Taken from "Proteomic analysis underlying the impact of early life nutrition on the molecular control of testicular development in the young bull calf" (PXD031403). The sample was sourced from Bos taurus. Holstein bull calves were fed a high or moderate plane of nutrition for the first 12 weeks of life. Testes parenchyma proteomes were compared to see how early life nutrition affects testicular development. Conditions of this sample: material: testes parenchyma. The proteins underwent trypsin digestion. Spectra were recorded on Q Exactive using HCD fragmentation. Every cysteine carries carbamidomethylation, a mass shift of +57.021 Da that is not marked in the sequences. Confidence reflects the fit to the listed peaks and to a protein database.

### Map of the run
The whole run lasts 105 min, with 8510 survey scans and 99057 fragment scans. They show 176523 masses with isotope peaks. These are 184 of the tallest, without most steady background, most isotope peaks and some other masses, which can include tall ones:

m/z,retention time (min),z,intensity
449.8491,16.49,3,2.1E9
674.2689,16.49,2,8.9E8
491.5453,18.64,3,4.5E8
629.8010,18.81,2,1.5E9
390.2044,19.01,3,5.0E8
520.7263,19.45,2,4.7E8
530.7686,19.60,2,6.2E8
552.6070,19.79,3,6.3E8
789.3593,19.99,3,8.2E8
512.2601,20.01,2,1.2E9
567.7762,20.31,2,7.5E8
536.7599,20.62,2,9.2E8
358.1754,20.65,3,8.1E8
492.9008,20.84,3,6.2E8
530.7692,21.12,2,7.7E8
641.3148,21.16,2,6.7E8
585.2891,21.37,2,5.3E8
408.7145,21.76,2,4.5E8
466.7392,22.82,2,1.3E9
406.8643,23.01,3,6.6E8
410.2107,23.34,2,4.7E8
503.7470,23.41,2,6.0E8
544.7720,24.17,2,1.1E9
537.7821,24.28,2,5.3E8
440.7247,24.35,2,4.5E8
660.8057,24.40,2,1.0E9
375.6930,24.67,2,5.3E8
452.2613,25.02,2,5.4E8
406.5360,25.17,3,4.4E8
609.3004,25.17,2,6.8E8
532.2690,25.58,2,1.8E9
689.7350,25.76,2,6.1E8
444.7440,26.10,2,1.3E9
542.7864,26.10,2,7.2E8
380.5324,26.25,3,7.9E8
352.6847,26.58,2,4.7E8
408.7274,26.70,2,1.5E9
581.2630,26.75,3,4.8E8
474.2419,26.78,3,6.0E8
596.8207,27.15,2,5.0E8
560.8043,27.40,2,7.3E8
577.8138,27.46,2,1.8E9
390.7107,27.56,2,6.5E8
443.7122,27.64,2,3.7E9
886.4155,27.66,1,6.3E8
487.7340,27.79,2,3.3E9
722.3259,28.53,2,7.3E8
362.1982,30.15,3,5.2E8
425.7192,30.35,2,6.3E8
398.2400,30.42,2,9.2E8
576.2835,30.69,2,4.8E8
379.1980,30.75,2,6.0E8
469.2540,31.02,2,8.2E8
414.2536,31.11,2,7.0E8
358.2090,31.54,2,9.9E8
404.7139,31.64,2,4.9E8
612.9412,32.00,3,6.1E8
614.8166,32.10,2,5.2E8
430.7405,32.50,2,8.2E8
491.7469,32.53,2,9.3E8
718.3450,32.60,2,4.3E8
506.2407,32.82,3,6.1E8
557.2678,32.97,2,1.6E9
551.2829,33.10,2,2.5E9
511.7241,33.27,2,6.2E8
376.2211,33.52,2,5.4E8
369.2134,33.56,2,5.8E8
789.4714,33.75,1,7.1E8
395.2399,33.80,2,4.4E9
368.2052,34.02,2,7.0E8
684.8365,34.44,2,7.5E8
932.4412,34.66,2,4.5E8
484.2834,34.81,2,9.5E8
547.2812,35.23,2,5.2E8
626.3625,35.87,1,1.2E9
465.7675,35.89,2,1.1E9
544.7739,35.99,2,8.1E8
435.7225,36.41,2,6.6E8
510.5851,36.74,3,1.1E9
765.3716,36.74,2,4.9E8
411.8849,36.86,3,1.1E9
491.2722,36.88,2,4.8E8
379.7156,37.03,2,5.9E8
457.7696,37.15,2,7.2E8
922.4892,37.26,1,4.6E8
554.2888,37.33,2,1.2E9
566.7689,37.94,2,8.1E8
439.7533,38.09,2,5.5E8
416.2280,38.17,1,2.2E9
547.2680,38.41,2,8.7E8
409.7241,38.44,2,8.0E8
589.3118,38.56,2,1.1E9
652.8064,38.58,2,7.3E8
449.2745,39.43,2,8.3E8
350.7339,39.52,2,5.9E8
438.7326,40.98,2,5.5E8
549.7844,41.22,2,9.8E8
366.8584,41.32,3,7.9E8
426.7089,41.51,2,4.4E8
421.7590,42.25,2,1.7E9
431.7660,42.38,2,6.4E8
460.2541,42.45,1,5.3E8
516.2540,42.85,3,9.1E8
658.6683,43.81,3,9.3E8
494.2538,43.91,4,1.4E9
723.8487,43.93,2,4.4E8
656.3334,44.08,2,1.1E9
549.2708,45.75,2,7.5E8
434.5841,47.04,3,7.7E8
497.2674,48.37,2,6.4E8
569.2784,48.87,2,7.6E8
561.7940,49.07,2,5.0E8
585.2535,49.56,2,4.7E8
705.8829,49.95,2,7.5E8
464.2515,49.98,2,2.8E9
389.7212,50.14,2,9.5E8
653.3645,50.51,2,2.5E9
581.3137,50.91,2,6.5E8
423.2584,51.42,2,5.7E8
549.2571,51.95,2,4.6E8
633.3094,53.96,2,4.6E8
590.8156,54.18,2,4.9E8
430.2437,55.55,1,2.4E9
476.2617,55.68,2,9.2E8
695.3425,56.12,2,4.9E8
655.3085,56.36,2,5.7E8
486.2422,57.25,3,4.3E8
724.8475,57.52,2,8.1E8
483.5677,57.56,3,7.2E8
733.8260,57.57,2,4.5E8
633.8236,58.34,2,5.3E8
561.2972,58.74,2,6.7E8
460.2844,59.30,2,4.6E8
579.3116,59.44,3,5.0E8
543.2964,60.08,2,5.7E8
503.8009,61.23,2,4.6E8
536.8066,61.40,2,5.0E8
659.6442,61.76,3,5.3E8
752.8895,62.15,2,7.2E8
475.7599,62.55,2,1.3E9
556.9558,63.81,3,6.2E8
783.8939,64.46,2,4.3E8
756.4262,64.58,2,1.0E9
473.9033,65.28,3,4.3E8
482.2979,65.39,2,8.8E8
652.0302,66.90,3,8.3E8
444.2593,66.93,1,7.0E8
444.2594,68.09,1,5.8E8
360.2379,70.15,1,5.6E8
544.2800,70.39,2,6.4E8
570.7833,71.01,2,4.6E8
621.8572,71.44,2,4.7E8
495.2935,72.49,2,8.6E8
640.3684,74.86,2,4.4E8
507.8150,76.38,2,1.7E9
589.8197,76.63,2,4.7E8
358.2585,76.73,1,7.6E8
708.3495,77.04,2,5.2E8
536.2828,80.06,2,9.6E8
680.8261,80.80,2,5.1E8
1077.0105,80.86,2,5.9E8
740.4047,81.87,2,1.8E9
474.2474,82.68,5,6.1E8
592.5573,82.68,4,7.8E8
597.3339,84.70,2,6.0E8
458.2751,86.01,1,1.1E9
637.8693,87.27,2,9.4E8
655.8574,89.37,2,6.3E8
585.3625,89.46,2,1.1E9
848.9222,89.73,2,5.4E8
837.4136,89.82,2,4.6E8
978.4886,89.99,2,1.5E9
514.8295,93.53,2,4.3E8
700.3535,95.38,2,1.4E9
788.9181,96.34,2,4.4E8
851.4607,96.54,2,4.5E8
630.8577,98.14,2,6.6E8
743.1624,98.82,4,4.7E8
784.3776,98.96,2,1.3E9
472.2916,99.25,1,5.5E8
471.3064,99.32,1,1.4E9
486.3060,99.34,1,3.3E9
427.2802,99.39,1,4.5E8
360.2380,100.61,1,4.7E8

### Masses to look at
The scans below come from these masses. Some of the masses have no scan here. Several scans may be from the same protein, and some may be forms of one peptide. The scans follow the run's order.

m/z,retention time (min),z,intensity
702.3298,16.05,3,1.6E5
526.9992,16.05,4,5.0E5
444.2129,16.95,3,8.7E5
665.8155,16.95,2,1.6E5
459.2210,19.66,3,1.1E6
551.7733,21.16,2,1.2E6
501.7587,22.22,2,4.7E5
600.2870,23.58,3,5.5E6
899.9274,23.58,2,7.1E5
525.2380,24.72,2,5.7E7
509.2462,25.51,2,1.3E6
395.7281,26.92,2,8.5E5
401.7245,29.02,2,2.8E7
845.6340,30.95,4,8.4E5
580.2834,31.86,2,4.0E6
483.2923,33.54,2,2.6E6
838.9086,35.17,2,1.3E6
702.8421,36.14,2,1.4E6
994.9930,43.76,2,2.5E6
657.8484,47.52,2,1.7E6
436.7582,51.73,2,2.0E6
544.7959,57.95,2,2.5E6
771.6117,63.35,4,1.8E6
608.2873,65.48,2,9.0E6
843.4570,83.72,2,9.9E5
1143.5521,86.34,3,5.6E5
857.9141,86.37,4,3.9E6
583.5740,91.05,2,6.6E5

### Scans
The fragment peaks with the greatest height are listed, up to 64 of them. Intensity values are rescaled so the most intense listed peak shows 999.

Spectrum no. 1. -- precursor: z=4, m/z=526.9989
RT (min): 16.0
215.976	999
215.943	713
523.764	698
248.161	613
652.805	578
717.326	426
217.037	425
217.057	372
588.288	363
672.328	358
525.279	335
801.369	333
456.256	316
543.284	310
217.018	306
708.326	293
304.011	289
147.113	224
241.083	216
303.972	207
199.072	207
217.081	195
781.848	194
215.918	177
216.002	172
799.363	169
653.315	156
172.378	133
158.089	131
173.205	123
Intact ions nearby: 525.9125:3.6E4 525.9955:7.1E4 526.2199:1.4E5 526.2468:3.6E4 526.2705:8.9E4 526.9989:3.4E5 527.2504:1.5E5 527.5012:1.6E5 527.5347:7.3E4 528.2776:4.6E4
What each peak is:
y1 +K	147.113
y2 +T	248.161
y9++	523.764
y10++ +E	588.288
y11++ +E	652.805
y12++ +E	717.326
y13++ +E	781.848
b4	456.256
b5 +S	543.284
b6 +E	672.328
b7 +E	801.369
y12-H2O++	708.326
b5-H2O	525.279
b14-NH3++	799.363
int. SE-H2O	199.072
int. SE	217.081
Peptide matches:
1) ERVASEEEEPRQSSQDTK, 0.90
Protein: a variant or close relative of CapZ-interacting protein (RCSD1, Q3ZBT0)

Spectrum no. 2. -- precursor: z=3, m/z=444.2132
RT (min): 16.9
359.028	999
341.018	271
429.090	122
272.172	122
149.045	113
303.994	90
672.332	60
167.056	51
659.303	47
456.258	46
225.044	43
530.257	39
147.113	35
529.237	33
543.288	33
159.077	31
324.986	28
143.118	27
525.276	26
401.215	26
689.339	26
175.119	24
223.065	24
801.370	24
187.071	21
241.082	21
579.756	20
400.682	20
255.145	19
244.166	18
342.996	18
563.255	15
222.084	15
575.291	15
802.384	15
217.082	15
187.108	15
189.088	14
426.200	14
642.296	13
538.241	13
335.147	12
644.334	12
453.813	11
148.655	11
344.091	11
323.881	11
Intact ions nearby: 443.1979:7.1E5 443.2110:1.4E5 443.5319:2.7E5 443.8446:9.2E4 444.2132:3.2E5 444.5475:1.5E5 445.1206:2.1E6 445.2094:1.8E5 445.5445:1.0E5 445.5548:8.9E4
Compared with scan 1, the neutral mass is about 774.35 Da lighter. Recurring here: that scan's b4, b5, b6 and b7.
What each peak is:
y1 +R	175.119
y2 +P	272.172
y3 +E	401.215
y4 +E	530.257
y5 +E	659.303
b4	456.258
b5 +S	543.288
b6 +E	672.332
b7 +E	801.370
y2-NH3	255.145
b5-H2O	525.276
a6	644.334
Peptide matches:
1) ERVASEEEEPR, 0.99
Protein: CapZ-interacting protein (RCSD1, Q3ZBT0)

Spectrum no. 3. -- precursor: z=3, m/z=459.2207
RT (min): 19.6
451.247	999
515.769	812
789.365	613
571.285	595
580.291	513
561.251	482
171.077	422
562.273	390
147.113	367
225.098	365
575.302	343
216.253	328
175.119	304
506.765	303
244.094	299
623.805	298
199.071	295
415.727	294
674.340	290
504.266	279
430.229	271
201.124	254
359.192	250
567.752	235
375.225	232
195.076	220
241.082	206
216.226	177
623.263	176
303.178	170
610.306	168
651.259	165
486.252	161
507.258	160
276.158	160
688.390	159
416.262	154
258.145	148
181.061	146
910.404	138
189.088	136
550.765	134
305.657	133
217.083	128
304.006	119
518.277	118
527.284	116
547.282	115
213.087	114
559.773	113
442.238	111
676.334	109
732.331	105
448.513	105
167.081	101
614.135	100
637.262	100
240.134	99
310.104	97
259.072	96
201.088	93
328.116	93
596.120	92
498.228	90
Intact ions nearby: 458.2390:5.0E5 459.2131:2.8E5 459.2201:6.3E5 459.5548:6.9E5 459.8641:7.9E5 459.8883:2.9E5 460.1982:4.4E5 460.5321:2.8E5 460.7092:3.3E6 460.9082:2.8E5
What each peak is:
y1 +R	175.119
y2 +Q	303.178
y3 +L	416.262
y6++ +REE	415.727
y7++ +A	451.247
y8++ +E	515.769
y9++ +E	580.291
y10++ +S	623.805
b2 +ES	217.083
y7-H2O++	442.238
y8-H2O++	506.765
y8-NH3++	507.258
y9-H2O++	571.285
b2-H2O	199.071
b3-H2O	328.116
a2	189.088
Peptide matches:
1) ESEEAREELQR, 0.99
Protein: Golgin B1 (GOLGB1, A0AAA9T5L8)

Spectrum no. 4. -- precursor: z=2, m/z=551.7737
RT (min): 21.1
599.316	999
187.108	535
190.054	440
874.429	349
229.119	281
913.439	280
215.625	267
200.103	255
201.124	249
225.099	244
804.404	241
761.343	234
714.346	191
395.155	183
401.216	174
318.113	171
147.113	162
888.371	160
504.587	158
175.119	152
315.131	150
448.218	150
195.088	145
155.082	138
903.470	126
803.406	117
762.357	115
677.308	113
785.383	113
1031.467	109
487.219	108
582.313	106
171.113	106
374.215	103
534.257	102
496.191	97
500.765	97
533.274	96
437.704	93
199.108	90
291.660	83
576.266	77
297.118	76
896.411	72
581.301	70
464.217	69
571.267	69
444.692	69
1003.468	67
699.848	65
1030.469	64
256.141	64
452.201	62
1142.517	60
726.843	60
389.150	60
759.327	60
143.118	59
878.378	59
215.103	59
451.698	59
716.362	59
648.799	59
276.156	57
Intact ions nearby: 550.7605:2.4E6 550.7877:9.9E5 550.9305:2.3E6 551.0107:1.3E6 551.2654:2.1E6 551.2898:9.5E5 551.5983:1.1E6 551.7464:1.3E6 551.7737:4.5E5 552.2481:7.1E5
What each peak is:
y1 +K	147.113
y2 +E	276.156
y5 +NGE	576.266
y7 +GQ	761.343
y8 +L	874.429
y9 +E	1003.468
b2 +VE	229.119
a2	201.124
Peptide matches:
1) VELGQNGEEK, 0.99
Protein: CapZ-interacting protein (RCSD1, Q3ZBT0)

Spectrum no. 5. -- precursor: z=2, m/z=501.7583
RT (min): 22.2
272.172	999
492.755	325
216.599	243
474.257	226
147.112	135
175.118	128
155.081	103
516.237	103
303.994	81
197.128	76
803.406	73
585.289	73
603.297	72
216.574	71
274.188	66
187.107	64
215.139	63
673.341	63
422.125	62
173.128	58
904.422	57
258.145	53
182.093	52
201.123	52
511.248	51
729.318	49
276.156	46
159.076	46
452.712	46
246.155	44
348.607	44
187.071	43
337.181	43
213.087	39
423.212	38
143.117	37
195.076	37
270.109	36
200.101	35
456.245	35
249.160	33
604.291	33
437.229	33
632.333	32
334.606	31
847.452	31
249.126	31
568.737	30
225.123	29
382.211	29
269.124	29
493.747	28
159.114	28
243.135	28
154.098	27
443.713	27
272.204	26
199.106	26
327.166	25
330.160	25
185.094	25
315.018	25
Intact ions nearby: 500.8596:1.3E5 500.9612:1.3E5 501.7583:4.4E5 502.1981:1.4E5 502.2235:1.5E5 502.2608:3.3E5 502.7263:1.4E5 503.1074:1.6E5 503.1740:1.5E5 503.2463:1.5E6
What each peak is:
y1 +K	147.112
y2 +E	276.156
y4 +PT	474.257
y5 +E	603.297
y7 +SL	803.406
b2 +QA	200.101
y2-H2O	258.145
y4-H2O	456.245
y5-H2O	585.289
b2-H2O	182.093
b3-H2O	269.124
b3-NH3	270.109
b4-H2O	382.211
b5-H2O	511.248
precursor-H2O++	492.755
Peptide matches:
1) QASLEPTEK, 0.98
Protein: Golgin B1 (GOLGB1, A0AAA9T5L8)

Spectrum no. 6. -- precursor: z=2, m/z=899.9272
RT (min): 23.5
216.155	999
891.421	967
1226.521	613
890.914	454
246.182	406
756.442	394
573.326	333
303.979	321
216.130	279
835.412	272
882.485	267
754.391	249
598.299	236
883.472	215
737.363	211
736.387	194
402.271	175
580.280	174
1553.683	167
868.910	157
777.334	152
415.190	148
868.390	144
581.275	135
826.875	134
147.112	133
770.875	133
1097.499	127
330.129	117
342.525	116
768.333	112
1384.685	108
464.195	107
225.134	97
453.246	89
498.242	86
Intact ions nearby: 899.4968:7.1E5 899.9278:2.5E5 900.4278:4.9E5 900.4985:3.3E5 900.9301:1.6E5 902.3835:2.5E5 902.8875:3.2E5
What each peak is:
y1 +K	147.112
y2 +V	246.182
y5 +PTE	573.326
y10++	580.280
y13 +PAG	1384.685
y14++ +R	770.875
y15++ +E	835.412
b3 +EER	415.190
b10	1097.499
b11 +E	1226.521
b14 +PTE	1553.683
b14++	777.334
b15++ +V	826.875
b14-H2O++	768.333
precursor-H2O++	890.914
precursor-NH3++	891.421
int. AEE	330.129
Peptide matches:
1) EERPAGEQAEEPTEVK, 0.99
Protein: CapZ-interacting protein (RCSD1, Q3ZBT0)

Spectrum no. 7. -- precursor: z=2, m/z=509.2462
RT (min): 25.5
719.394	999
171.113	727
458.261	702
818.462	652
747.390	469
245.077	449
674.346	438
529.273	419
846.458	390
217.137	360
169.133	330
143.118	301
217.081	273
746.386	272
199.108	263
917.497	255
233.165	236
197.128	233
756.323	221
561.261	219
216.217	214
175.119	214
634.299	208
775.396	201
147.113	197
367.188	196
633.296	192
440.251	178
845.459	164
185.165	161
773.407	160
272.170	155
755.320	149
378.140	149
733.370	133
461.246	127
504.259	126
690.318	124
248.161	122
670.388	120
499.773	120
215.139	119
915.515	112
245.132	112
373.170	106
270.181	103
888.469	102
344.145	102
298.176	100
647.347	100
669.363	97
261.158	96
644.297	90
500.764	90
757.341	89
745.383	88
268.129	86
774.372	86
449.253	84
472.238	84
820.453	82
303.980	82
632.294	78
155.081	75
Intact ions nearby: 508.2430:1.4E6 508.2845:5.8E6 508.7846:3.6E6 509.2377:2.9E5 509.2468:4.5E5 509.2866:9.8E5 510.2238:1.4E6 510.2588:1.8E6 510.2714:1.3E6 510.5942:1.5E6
What each peak is:
y1 +R	175.119
y4 +QEE	561.261
y5 +L	674.346
y6 +V	773.407
b2 +DE	245.077
b3 +V	344.145
a2	217.081
Peptide matches:
1) DEVLQEER, 0.90
Protein: Golgin B1 (GOLGB1, A0AAA9T5L8)

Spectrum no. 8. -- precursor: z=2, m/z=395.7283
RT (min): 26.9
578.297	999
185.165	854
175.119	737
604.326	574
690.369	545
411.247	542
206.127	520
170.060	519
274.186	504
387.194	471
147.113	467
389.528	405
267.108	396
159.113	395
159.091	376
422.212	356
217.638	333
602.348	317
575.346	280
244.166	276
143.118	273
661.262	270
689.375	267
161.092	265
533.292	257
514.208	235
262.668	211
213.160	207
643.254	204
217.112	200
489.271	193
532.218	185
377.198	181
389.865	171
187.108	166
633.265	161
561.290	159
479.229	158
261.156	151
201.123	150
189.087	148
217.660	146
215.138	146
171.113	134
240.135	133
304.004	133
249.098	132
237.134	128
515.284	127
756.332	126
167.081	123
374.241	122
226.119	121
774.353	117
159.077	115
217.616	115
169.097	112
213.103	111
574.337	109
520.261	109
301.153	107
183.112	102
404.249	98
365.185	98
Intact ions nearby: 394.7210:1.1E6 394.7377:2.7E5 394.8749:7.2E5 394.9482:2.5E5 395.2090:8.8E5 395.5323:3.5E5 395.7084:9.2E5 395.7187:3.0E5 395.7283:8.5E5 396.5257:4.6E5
What each peak is:
y1 +K	147.113
y3 +SM	365.185
y4 +N	479.229
y5 +V	578.297
b2 +VI	213.160
a2	185.165
Peptide matches:
1) VIVNSMK, 0.90
Protein: Acid ceramidase (ASAH1, Q17QB3)

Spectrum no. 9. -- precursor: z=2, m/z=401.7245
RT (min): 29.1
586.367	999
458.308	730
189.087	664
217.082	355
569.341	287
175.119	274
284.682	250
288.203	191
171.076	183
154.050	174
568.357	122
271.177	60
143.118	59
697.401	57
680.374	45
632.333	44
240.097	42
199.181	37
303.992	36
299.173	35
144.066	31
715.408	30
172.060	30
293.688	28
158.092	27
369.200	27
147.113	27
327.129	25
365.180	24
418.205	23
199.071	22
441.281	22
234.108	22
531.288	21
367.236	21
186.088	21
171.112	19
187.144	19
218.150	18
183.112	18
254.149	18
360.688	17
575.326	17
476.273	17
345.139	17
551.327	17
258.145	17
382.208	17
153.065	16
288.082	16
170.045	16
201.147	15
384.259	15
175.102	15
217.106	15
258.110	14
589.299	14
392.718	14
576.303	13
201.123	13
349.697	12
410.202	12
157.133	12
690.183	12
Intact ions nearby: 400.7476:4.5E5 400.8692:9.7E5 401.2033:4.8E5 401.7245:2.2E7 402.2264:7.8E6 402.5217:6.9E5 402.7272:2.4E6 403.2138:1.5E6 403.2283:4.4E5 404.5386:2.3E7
What each peak is:
y1 +R	175.119
y2 +L	288.203
y4 +GL	458.308
y5 +Q	586.367
y5++	293.688
y6 +E	715.408
b2 +SE	217.082
b3 +Q	345.139
y1-NH3	158.092
y2-NH3	271.177
y3-NH3	384.259
y4-NH3	441.281
y5-NH3	569.341
y6-H2O	697.401
y6-NH3++	349.697
b2-H2O	199.071
b3-H2O	327.129
a2	189.087
precursor-H2O++	392.718
int. GL-CO	143.118
int. GL	171.112
int. QG	186.088
int. EQ-H2O	240.097
int. EQ	258.110
int. QGL	299.173
Peptide matches:
1) SEQGLLR, 0.70
2) something else, 0.30
Protein: Tumor protein D52 (TPD52, A0AAA9SGV5), if the peptide is right

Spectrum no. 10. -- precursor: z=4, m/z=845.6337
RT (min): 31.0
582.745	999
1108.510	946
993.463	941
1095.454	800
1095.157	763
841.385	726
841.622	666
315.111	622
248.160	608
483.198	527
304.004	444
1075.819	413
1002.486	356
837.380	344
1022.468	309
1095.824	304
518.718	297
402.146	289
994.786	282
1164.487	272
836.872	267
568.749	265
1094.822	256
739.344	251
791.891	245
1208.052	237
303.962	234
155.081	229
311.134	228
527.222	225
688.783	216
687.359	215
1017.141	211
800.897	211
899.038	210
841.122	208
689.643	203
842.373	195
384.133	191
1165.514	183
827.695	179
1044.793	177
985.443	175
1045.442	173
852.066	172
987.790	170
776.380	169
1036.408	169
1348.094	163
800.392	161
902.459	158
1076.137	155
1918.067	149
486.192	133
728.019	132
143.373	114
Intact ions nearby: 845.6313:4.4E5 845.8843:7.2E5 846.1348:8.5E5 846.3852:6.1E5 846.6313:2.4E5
What each peak is:
y2 +TK	248.160
y6	687.359
y8 +NT	902.459
y14++	800.392
y18++	1002.486
y20++ +PD	1108.510
y20+++	739.344
y22++ +AQ	1208.052
y28+++	993.463
y29+++ +S	1022.468
y30+++ +C	1075.819
y31+++ +G	1094.822
b2 +PG	155.081
b3 +C	315.111
b4 +S	402.146
b10++	483.198
b11 +A	1036.408
b11++	518.718
b12 +Q	1164.487
b12++	582.745
b14++ +PD	688.783
b30+++	1044.793
y14-NH3++	791.891
b4-H2O	384.133
precursor-H2O++++	841.122
precursor-NH3++++	841.385
y14++ 13C	800.897
y31+++ 13C	1095.157
Peptide matches:
1) PGCSPNSGAHAQPDTSSEVPRTEDNTPVQDTK, 0.90
Protein: CapZ-interacting protein (RCSD1, Q3ZBT0)

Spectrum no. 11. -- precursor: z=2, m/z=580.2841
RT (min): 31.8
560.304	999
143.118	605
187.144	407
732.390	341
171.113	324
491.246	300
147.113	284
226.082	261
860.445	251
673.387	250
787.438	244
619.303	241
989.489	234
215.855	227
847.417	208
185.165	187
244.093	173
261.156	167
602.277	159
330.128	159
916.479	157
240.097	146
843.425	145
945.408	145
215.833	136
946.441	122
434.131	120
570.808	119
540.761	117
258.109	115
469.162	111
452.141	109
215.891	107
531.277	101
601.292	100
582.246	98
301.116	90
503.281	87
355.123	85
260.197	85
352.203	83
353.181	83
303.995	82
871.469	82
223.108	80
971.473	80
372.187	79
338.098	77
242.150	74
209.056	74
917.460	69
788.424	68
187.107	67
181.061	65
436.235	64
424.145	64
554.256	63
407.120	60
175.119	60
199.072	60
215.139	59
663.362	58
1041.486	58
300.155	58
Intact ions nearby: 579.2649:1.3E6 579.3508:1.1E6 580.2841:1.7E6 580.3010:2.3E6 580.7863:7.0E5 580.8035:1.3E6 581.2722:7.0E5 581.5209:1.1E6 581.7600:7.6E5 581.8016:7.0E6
What each peak is:
y1 +K	147.113
y2 +L	260.197
y4 +DQ	503.281
y5 +G	560.304
y6 +I	673.387
y7 +N	787.438
y8 +E	916.479
b2 +EN	244.093
b2-H2O	226.082
b3-H2O	355.123
b5-H2O	582.246
int. GDQ	301.116
Peptide matches:
1) ENENIGDQLK, 0.99
Protein: Golgin B1 (GOLGB1, A0AAA9T5L8)
Likely co-fragmented peptide: GLEQLQTENK (2+), giving b2 171.113, y2 261.156, b3 300.155, y4 491.246, y5 619.303, y6 732.390, y7 860.445, y8 989.489

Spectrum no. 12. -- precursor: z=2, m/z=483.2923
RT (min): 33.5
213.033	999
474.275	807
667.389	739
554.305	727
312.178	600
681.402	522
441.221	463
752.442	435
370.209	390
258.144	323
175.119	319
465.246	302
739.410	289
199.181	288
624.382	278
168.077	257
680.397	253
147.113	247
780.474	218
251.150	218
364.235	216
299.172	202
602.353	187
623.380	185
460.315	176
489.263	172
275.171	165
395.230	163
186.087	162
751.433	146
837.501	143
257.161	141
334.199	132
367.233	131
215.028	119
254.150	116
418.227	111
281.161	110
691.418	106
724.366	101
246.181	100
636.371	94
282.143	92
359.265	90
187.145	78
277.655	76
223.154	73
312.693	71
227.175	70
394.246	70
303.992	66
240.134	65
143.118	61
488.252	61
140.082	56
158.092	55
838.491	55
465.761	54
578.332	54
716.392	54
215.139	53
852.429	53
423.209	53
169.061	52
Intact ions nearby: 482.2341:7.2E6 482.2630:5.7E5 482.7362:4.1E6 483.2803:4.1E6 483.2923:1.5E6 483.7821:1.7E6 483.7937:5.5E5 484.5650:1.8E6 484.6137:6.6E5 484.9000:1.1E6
What each peak is:
y1 +K	147.113
y2 +Q	275.171
y4 +VD	489.263
y5 +L	602.353
y6 +H	739.410
y6++	370.209
b2 +II	227.175
b3 +H	364.235
b6 +LVD	691.418
y2-H2O	257.161
y2-NH3	258.144
a2	199.181
Peptide matches:
1) IIHLVDQK, 0.99
Protein: Acid ceramidase (ASAH1, Q17QB3)

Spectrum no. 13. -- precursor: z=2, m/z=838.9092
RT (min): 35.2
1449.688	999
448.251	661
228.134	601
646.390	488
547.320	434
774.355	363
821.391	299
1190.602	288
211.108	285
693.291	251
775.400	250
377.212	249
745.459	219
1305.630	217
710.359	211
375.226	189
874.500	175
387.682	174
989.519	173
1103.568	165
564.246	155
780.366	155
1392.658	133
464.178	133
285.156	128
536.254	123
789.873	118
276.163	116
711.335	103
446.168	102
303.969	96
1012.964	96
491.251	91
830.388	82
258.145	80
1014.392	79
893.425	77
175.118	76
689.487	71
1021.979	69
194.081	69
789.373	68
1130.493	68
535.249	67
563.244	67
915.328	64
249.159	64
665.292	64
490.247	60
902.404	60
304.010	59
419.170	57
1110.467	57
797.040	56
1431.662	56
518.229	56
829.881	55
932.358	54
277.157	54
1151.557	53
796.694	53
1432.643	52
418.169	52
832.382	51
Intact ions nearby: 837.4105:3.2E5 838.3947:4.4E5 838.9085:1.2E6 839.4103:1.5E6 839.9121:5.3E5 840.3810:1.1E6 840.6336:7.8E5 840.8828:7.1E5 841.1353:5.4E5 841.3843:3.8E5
What each peak is:
y1 +R	175.118
y3 +TT	377.212
y4 +A	448.251
y5 +V	547.320
y6 +V	646.390
y7 +V	745.459
y8 +E	874.500
y9 +D	989.519
y10 +N	1103.568
y11 +S	1190.602
y12 +D	1305.630
y13 +S	1392.658
y14 +G	1449.688
y15++ +Q	789.373
b2 +VQ	228.134
b3 +G	285.156
b9	932.358
b11 +VV	1130.493
y14-H2O	1431.662
y14-NH3	1432.643
y15-H2O++	780.366
b2-NH3	211.108
b9-NH3	915.328
b10-NH3	1014.392
precursor-NH3++	830.388
y15++ 13C	789.873
Peptide matches:
1) VQGSDSNDEVVVATTR, 0.99
Protein: Valine--tRNA ligase (VARS1, E1BLV6)

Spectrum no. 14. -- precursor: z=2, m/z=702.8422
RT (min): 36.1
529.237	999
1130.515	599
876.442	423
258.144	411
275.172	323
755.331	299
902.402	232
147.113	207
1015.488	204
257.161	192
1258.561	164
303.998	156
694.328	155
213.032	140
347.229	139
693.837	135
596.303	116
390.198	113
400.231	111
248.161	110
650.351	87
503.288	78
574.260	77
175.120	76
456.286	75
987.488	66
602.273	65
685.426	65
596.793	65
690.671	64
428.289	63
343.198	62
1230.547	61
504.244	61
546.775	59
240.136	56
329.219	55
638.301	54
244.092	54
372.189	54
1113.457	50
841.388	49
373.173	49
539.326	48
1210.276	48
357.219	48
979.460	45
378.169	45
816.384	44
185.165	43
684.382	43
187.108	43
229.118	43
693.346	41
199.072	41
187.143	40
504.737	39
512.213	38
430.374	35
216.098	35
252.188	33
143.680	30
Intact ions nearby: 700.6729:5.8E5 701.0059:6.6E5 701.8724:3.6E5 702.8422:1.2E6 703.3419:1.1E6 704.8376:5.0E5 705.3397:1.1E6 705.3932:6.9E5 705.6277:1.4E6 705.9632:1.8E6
What each peak is:
y1 +K	147.113
y2 +Q	275.172
y3 +D	390.198
y4 +L	503.288
y5 +F	650.351
y7 +PE	876.442
b5	529.237
b7 +PE	755.331
b7++	378.169
b8 +F	902.402
b9 +L	1015.488
b10 +D	1130.515
b11 +Q	1258.561
y2-H2O	257.161
y2-NH3	258.144
y3-H2O	372.189
y3-NH3	373.173
b5-NH3	512.213
a9	987.488
precursor-H2O++	693.837
precursor-NH3++	694.328
int. DQ-CO	216.098
int. LD	229.118
int. DQ	244.092
int. FLDQ	504.244
Peptide matches:
1) RAEGDPEFLDQK, 0.99
Protein: Golgin B1 (GOLGB1, A0AAA9T5L8)

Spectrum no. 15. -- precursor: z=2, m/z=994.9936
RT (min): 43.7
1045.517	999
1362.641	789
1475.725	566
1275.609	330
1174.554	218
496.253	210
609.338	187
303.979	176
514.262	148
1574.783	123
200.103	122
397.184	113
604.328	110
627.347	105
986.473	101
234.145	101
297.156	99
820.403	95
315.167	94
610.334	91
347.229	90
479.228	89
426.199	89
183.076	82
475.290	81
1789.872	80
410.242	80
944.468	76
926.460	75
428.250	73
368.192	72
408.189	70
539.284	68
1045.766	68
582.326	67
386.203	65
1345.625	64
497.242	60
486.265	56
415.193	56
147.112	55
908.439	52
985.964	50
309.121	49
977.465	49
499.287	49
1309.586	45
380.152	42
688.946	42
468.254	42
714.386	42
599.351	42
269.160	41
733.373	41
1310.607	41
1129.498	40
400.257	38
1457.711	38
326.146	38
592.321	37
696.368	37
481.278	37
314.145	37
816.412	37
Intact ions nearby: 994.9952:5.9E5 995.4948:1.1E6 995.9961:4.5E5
What each peak is:
y1 +K	147.112
y2 +S	234.145
y3 +L	347.229
y4 +Q	475.290
y5 +E	604.328
y6 +E	733.373
y7 +S	820.403
y9 +PQ	1045.517
y10 +E	1174.554
y11 +T	1275.609
y12 +S	1362.641
y13 +L	1475.725
y14 +V	1574.783
y17 +GGT	1789.872
b2 +AQ	200.103
b4 +GG	314.145
b5 +T	415.193
b6 +V	514.262
b7 +L	627.347
b8 +S	714.386
b10 +TE	944.468
y12-NH3	1345.625
y13-H2O	1457.711
b2-NH3	183.076
b5-H2O	397.184
b6-H2O	496.253
b7-H2O	609.338
b8-H2O	696.368
b10-H2O	926.460
a6	486.265
a7	599.351
precursor-NH3++	986.473
int. GGTV	315.167
Peptide matches:
1) AQGGTVLSTEPQSEEQLSK, 0.99
Protein: Golgin B1 (GOLGB1, A0AAA9T5L8)

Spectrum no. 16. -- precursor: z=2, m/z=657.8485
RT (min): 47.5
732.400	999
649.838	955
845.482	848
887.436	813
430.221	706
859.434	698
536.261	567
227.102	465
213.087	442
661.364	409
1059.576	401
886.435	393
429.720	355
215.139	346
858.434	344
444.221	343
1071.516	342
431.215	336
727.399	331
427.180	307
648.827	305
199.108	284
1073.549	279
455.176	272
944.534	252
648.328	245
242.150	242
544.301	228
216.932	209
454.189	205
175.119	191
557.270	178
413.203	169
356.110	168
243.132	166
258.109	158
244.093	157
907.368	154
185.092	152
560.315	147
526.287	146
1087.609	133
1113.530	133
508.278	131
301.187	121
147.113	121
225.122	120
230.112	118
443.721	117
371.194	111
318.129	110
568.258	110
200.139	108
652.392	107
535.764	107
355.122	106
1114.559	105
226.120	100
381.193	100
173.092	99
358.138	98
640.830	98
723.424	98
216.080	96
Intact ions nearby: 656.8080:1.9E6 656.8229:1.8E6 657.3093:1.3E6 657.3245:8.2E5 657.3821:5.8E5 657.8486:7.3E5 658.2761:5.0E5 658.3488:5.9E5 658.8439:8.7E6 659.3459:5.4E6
What each peak is:
y1 +K	147.113
y9	1073.549
b2 +LQ	242.150
b3 +E	371.194
b2-NH3	225.122
b5-NH3	568.258
Peptide matches:
1) LQEVDLEVQNK, 0.90
Protein: Granzyme B (B6DXC8)
Likely co-fragmented peptide: QEDVIATANLSR (2+), giving y1 175.119, b2 258.109, y5 560.315, y6 661.364, y7 732.400, y8 845.482, y10 1059.576

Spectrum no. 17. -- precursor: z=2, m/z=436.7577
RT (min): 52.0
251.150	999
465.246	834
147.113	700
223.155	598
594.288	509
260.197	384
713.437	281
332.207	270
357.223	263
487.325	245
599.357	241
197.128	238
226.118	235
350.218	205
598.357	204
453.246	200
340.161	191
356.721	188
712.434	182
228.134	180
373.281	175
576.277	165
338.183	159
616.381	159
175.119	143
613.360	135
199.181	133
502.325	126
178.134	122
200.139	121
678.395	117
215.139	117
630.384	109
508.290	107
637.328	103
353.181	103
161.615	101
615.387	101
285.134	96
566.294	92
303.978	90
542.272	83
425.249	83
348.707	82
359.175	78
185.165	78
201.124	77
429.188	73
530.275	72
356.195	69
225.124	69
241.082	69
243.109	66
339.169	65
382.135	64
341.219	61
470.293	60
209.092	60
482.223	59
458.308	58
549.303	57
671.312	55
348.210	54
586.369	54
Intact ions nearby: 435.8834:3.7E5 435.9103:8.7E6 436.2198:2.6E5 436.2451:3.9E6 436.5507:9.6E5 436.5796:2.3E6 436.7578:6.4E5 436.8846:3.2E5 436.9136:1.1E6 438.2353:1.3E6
What each peak is: nothing assigned
Peptide matches: unassigned

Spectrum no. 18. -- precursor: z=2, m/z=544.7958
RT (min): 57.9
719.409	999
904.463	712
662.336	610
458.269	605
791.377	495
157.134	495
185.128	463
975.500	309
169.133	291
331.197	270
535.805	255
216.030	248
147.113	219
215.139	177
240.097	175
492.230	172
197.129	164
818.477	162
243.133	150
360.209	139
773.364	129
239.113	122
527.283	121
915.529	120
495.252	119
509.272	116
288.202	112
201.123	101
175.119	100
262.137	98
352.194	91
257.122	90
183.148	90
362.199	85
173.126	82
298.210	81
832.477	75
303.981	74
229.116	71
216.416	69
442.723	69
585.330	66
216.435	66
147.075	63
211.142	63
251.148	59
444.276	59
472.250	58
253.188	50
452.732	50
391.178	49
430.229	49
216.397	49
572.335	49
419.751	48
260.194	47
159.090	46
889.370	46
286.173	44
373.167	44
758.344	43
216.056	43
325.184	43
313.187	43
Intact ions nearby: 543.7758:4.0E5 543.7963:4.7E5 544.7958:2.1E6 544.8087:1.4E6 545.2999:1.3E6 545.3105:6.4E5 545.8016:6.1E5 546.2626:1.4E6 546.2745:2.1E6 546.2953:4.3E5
What each peak is:
y1 +K	147.113
y2 +D	262.137
y3 +E	391.178
y4 +T	492.230
y6 +GL	662.336
y7 +E	791.377
y8 +L	904.463
y8++	452.732
y9 +A	975.500
b2 +LA	185.128
b3 +L	298.210
y7-H2O	773.364
a2	157.134
Peptide matches:
1) LALEGLTEDK, 0.99
Protein: Golgin B1 (GOLGB1, A0AAA9T5L8)

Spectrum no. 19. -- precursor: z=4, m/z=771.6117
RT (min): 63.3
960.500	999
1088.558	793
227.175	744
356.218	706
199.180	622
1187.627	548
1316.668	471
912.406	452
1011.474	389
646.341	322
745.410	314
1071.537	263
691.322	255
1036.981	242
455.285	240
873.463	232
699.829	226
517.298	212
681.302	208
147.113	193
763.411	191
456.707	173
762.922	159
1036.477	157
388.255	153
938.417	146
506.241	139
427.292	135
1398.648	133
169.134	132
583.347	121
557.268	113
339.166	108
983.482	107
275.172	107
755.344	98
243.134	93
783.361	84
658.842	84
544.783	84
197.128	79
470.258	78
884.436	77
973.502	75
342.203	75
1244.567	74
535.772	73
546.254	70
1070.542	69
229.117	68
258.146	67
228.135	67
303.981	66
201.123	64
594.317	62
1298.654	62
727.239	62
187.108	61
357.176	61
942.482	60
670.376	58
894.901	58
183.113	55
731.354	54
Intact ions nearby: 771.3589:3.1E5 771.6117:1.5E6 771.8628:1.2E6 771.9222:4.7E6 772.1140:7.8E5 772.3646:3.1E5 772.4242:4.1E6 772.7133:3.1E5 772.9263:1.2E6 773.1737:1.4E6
What each peak is:
y1 +K	147.113
y5	681.302
y12	1398.648
y12++	699.829
y15++ +FDQ	894.901
y16++ +S	938.417
y18++ +PV	1036.477
y18+++	691.322
b5	557.268
b7 +PE	783.361
b8 +E	912.406
b8++	456.707
b9 +V	1011.474
b9++	506.241
y13-NH3++	755.344
b10-NH3++	546.254
a9	983.482
y18++ 13C	1036.981
Peptide matches:
1) SRPSEPEEVPVSFDQPPEGSHLPCYNK as its M+1 isotope, 0.90
Protein: CapZ-interacting protein (RCSD1, Q3ZBT0)

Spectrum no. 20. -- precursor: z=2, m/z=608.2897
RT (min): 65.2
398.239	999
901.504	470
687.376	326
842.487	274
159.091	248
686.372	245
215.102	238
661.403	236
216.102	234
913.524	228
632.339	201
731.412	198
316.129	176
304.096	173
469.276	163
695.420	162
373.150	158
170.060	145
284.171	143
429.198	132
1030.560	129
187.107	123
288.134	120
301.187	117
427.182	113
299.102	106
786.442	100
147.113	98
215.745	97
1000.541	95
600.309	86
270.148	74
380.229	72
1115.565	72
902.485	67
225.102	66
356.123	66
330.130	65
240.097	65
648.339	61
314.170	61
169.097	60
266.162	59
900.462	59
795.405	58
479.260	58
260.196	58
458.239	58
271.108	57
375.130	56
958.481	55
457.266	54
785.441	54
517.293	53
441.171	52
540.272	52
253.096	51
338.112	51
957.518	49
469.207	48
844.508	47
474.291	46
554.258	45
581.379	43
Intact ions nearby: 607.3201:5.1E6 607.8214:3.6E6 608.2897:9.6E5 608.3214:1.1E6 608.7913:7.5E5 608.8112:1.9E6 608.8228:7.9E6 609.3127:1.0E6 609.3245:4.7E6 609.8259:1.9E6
What each peak is:
y1 +K	147.113
y5	517.293
y6 +M	648.339
y7 +F	795.405
y8 +Y	958.481
b2-H2O	240.097
Peptide matches:
1) EQYFMAIADK, 0.90
Protein: Golgin B1 (GOLGB1, A0AAA9T5L8)
Likely co-fragmented peptide: VDVDVPDVDIK (2+), giving b2 215.102, y2 260.196, b3 314.170, b4 429.198, y4 474.291, y6 686.372, y7 785.441, y8 900.462

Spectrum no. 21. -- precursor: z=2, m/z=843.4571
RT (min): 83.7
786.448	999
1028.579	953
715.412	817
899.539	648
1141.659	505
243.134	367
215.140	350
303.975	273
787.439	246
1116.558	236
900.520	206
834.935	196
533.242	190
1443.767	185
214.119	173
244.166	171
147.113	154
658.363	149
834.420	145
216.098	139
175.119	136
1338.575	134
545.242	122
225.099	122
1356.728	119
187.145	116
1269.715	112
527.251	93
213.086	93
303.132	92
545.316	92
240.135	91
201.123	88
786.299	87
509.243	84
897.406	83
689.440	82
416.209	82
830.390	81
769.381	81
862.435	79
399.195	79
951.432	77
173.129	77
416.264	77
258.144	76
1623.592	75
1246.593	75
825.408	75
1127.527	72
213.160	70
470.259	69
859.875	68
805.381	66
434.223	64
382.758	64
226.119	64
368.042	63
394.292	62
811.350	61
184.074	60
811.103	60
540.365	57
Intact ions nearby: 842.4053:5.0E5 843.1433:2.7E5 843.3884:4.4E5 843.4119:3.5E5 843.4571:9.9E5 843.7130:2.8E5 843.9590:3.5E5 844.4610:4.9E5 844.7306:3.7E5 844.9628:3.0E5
What each peak is:
y1 +R	175.119
y3 +QL	416.264
y6 +GLE	715.412
y7 +A	786.448
y8 +I	899.539
y9 +E	1028.579
y10 +L	1141.659
y11 +Q	1269.715
y12 +S	1356.728
y13 +S	1443.767
b2 +LE	243.134
b4-H2O	399.195
b5-H2O	527.251
b7-H2O	769.381
a2	215.140
precursor-NH3++	834.935
int. SQ	216.098
int. SSQ	303.132
Peptide matches:
1) LESSQLEIAGLEQLR, 0.99
Protein: Golgin B1 (GOLGB1, A0AAA9T5L8)

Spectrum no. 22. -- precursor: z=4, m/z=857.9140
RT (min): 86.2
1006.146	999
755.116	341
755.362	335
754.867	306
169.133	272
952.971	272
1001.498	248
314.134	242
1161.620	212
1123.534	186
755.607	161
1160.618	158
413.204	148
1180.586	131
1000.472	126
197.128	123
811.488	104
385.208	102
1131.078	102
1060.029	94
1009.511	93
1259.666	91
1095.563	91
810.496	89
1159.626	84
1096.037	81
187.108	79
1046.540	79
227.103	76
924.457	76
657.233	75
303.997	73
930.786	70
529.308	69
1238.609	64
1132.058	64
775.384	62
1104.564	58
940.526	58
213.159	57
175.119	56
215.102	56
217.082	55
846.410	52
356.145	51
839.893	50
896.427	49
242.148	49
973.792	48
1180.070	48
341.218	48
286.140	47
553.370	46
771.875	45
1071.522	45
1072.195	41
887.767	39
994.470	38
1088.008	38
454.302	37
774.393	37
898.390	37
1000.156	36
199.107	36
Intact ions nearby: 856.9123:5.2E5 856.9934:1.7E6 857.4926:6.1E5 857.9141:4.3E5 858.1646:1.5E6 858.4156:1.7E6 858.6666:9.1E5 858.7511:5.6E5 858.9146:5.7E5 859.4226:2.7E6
What each peak is:
y1 +R	175.119
y15++	924.457
y16++ +G	952.971
y17++ +I	1009.511
y18++ +T	1060.029
y19++ +A	1095.563
y20++ +A	1131.078
y21++ +V	1180.586
y24+++ +GED	887.767
y25+++ +E	930.786
y26+++ +E	973.792
y27+++ +P	1006.146
y29+++ +PV	1071.522
b2 +TD	217.082
b3 +P	314.134
b4 +V	413.204
a3	286.140
a4	385.208
int. VAA	242.148
int. PEE	356.145
int. PEEGED	657.233
Peptide matches:
1) TDPVPEEGEDVAATIGATETLSEEEREELRR, 0.90
Protein: Tumor protein D52 (TPD52, A0AAA9SGV5)

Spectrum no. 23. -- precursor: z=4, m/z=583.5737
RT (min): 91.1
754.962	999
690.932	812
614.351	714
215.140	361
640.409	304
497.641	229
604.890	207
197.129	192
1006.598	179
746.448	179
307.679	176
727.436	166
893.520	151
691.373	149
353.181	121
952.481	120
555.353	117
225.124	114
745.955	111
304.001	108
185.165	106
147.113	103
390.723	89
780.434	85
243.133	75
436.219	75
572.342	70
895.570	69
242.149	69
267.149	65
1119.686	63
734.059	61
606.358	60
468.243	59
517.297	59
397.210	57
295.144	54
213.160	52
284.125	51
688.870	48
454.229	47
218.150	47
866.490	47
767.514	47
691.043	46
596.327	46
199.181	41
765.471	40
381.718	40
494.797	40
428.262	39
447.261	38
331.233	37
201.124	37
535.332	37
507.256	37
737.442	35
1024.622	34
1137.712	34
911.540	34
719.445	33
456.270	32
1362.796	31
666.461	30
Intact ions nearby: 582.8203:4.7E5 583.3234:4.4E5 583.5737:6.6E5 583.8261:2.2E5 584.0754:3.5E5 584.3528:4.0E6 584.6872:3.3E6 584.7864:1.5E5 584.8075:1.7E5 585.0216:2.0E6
What each peak is:
y1 +K	147.113
y4 +LFQ	535.332
y5 +A	606.358
y6 +I	719.445
b2 +LQ	242.149
b2-NH3	225.124
b3-NH3	353.181
b4-NH3	454.229
Peptide matches:
1) LQQTEAELRKVDEAIALFQK as its M+1 isotope, 0.75
2) something else, 0.25
Protein: Valine--tRNA ligase (VARS1, E1BLV6), if the peptide is right

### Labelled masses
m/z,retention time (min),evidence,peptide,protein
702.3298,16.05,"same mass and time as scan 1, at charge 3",ERVASEEEEPRQSSQDTK,a variant or close relative of RCSD1
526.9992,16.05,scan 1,ERVASEEEEPRQSSQDTK,a variant or close relative of RCSD1
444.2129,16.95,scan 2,ERVASEEEEPR,RCSD1
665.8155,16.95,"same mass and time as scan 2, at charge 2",ERVASEEEEPR,RCSD1
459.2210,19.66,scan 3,ESEEAREELQR,GOLGB1
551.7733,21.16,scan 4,VELGQNGEEK,RCSD1
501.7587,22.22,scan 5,QASLEPTEK,GOLGB1
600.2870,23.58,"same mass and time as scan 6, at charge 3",EERPAGEQAEEPTEVK,RCSD1
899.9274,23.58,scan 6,EERPAGEQAEEPTEVK,RCSD1
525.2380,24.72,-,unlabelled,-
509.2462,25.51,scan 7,DEVLQEER,GOLGB1
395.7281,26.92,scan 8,VIVNSMK,ASAH1
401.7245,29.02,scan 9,SEQGLLR (uncertain),"TPD52, if the peptide is right"
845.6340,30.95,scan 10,PGCSPNSGAHAQPDTSSEVPRTEDNTPVQDTK,RCSD1
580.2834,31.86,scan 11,ENENIGDQLK,GOLGB1
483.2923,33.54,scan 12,IIHLVDQK,ASAH1
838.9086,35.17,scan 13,VQGSDSNDEVVVATTR,VARS1
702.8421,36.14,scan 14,RAEGDPEFLDQK,GOLGB1
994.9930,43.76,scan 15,AQGGTVLSTEPQSEEQLSK,GOLGB1
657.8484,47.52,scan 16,LQEVDLEVQNK,Granzyme B (B6DXC8)
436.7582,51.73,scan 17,unlabelled,-
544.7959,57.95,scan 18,LALEGLTEDK,GOLGB1
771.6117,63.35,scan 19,SRPSEPEEVPVSFDQPPEGSHLPCYNK as its M+1 isotope,RCSD1
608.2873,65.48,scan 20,EQYFMAIADK,GOLGB1
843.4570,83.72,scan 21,LESSQLEIAGLEQLR,GOLGB1
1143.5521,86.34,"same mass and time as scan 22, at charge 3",TDPVPEEGEDVAATIGATETLSEEEREELRR,TPD52
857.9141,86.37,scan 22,TDPVPEEGEDVAATIGATETLSEEEREELRR,TPD52
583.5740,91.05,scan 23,LQQTEAELRKVDEAIALFQK as its M+1 isotope (uncertain),"VARS1, if the peptide is right"

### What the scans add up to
- Scans 1, 2, 4, 6, 10 and 19: 6 peptides of CapZ-interacting protein (RCSD1, Q3ZBT0) or of its close relatives.
- Scans 3, 5, 7, 11, 14, 15, 18, 20 and 21: 9 peptides of Golgin B1 (GOLGB1, A0AAA9T5L8). These scans cover residues 78-85, 115-133, 552-563, 1194-1203, 1343-1357, 1543-1552, 1739-1747, 2547-2557 and 2937-2946 of its 3232 residues.
- Scans 8 and 12: 2 peptides of Acid ceramidase (ASAH1, Q17QB3). These scans cover residues 75-81 and 93-100 of its 395 residues.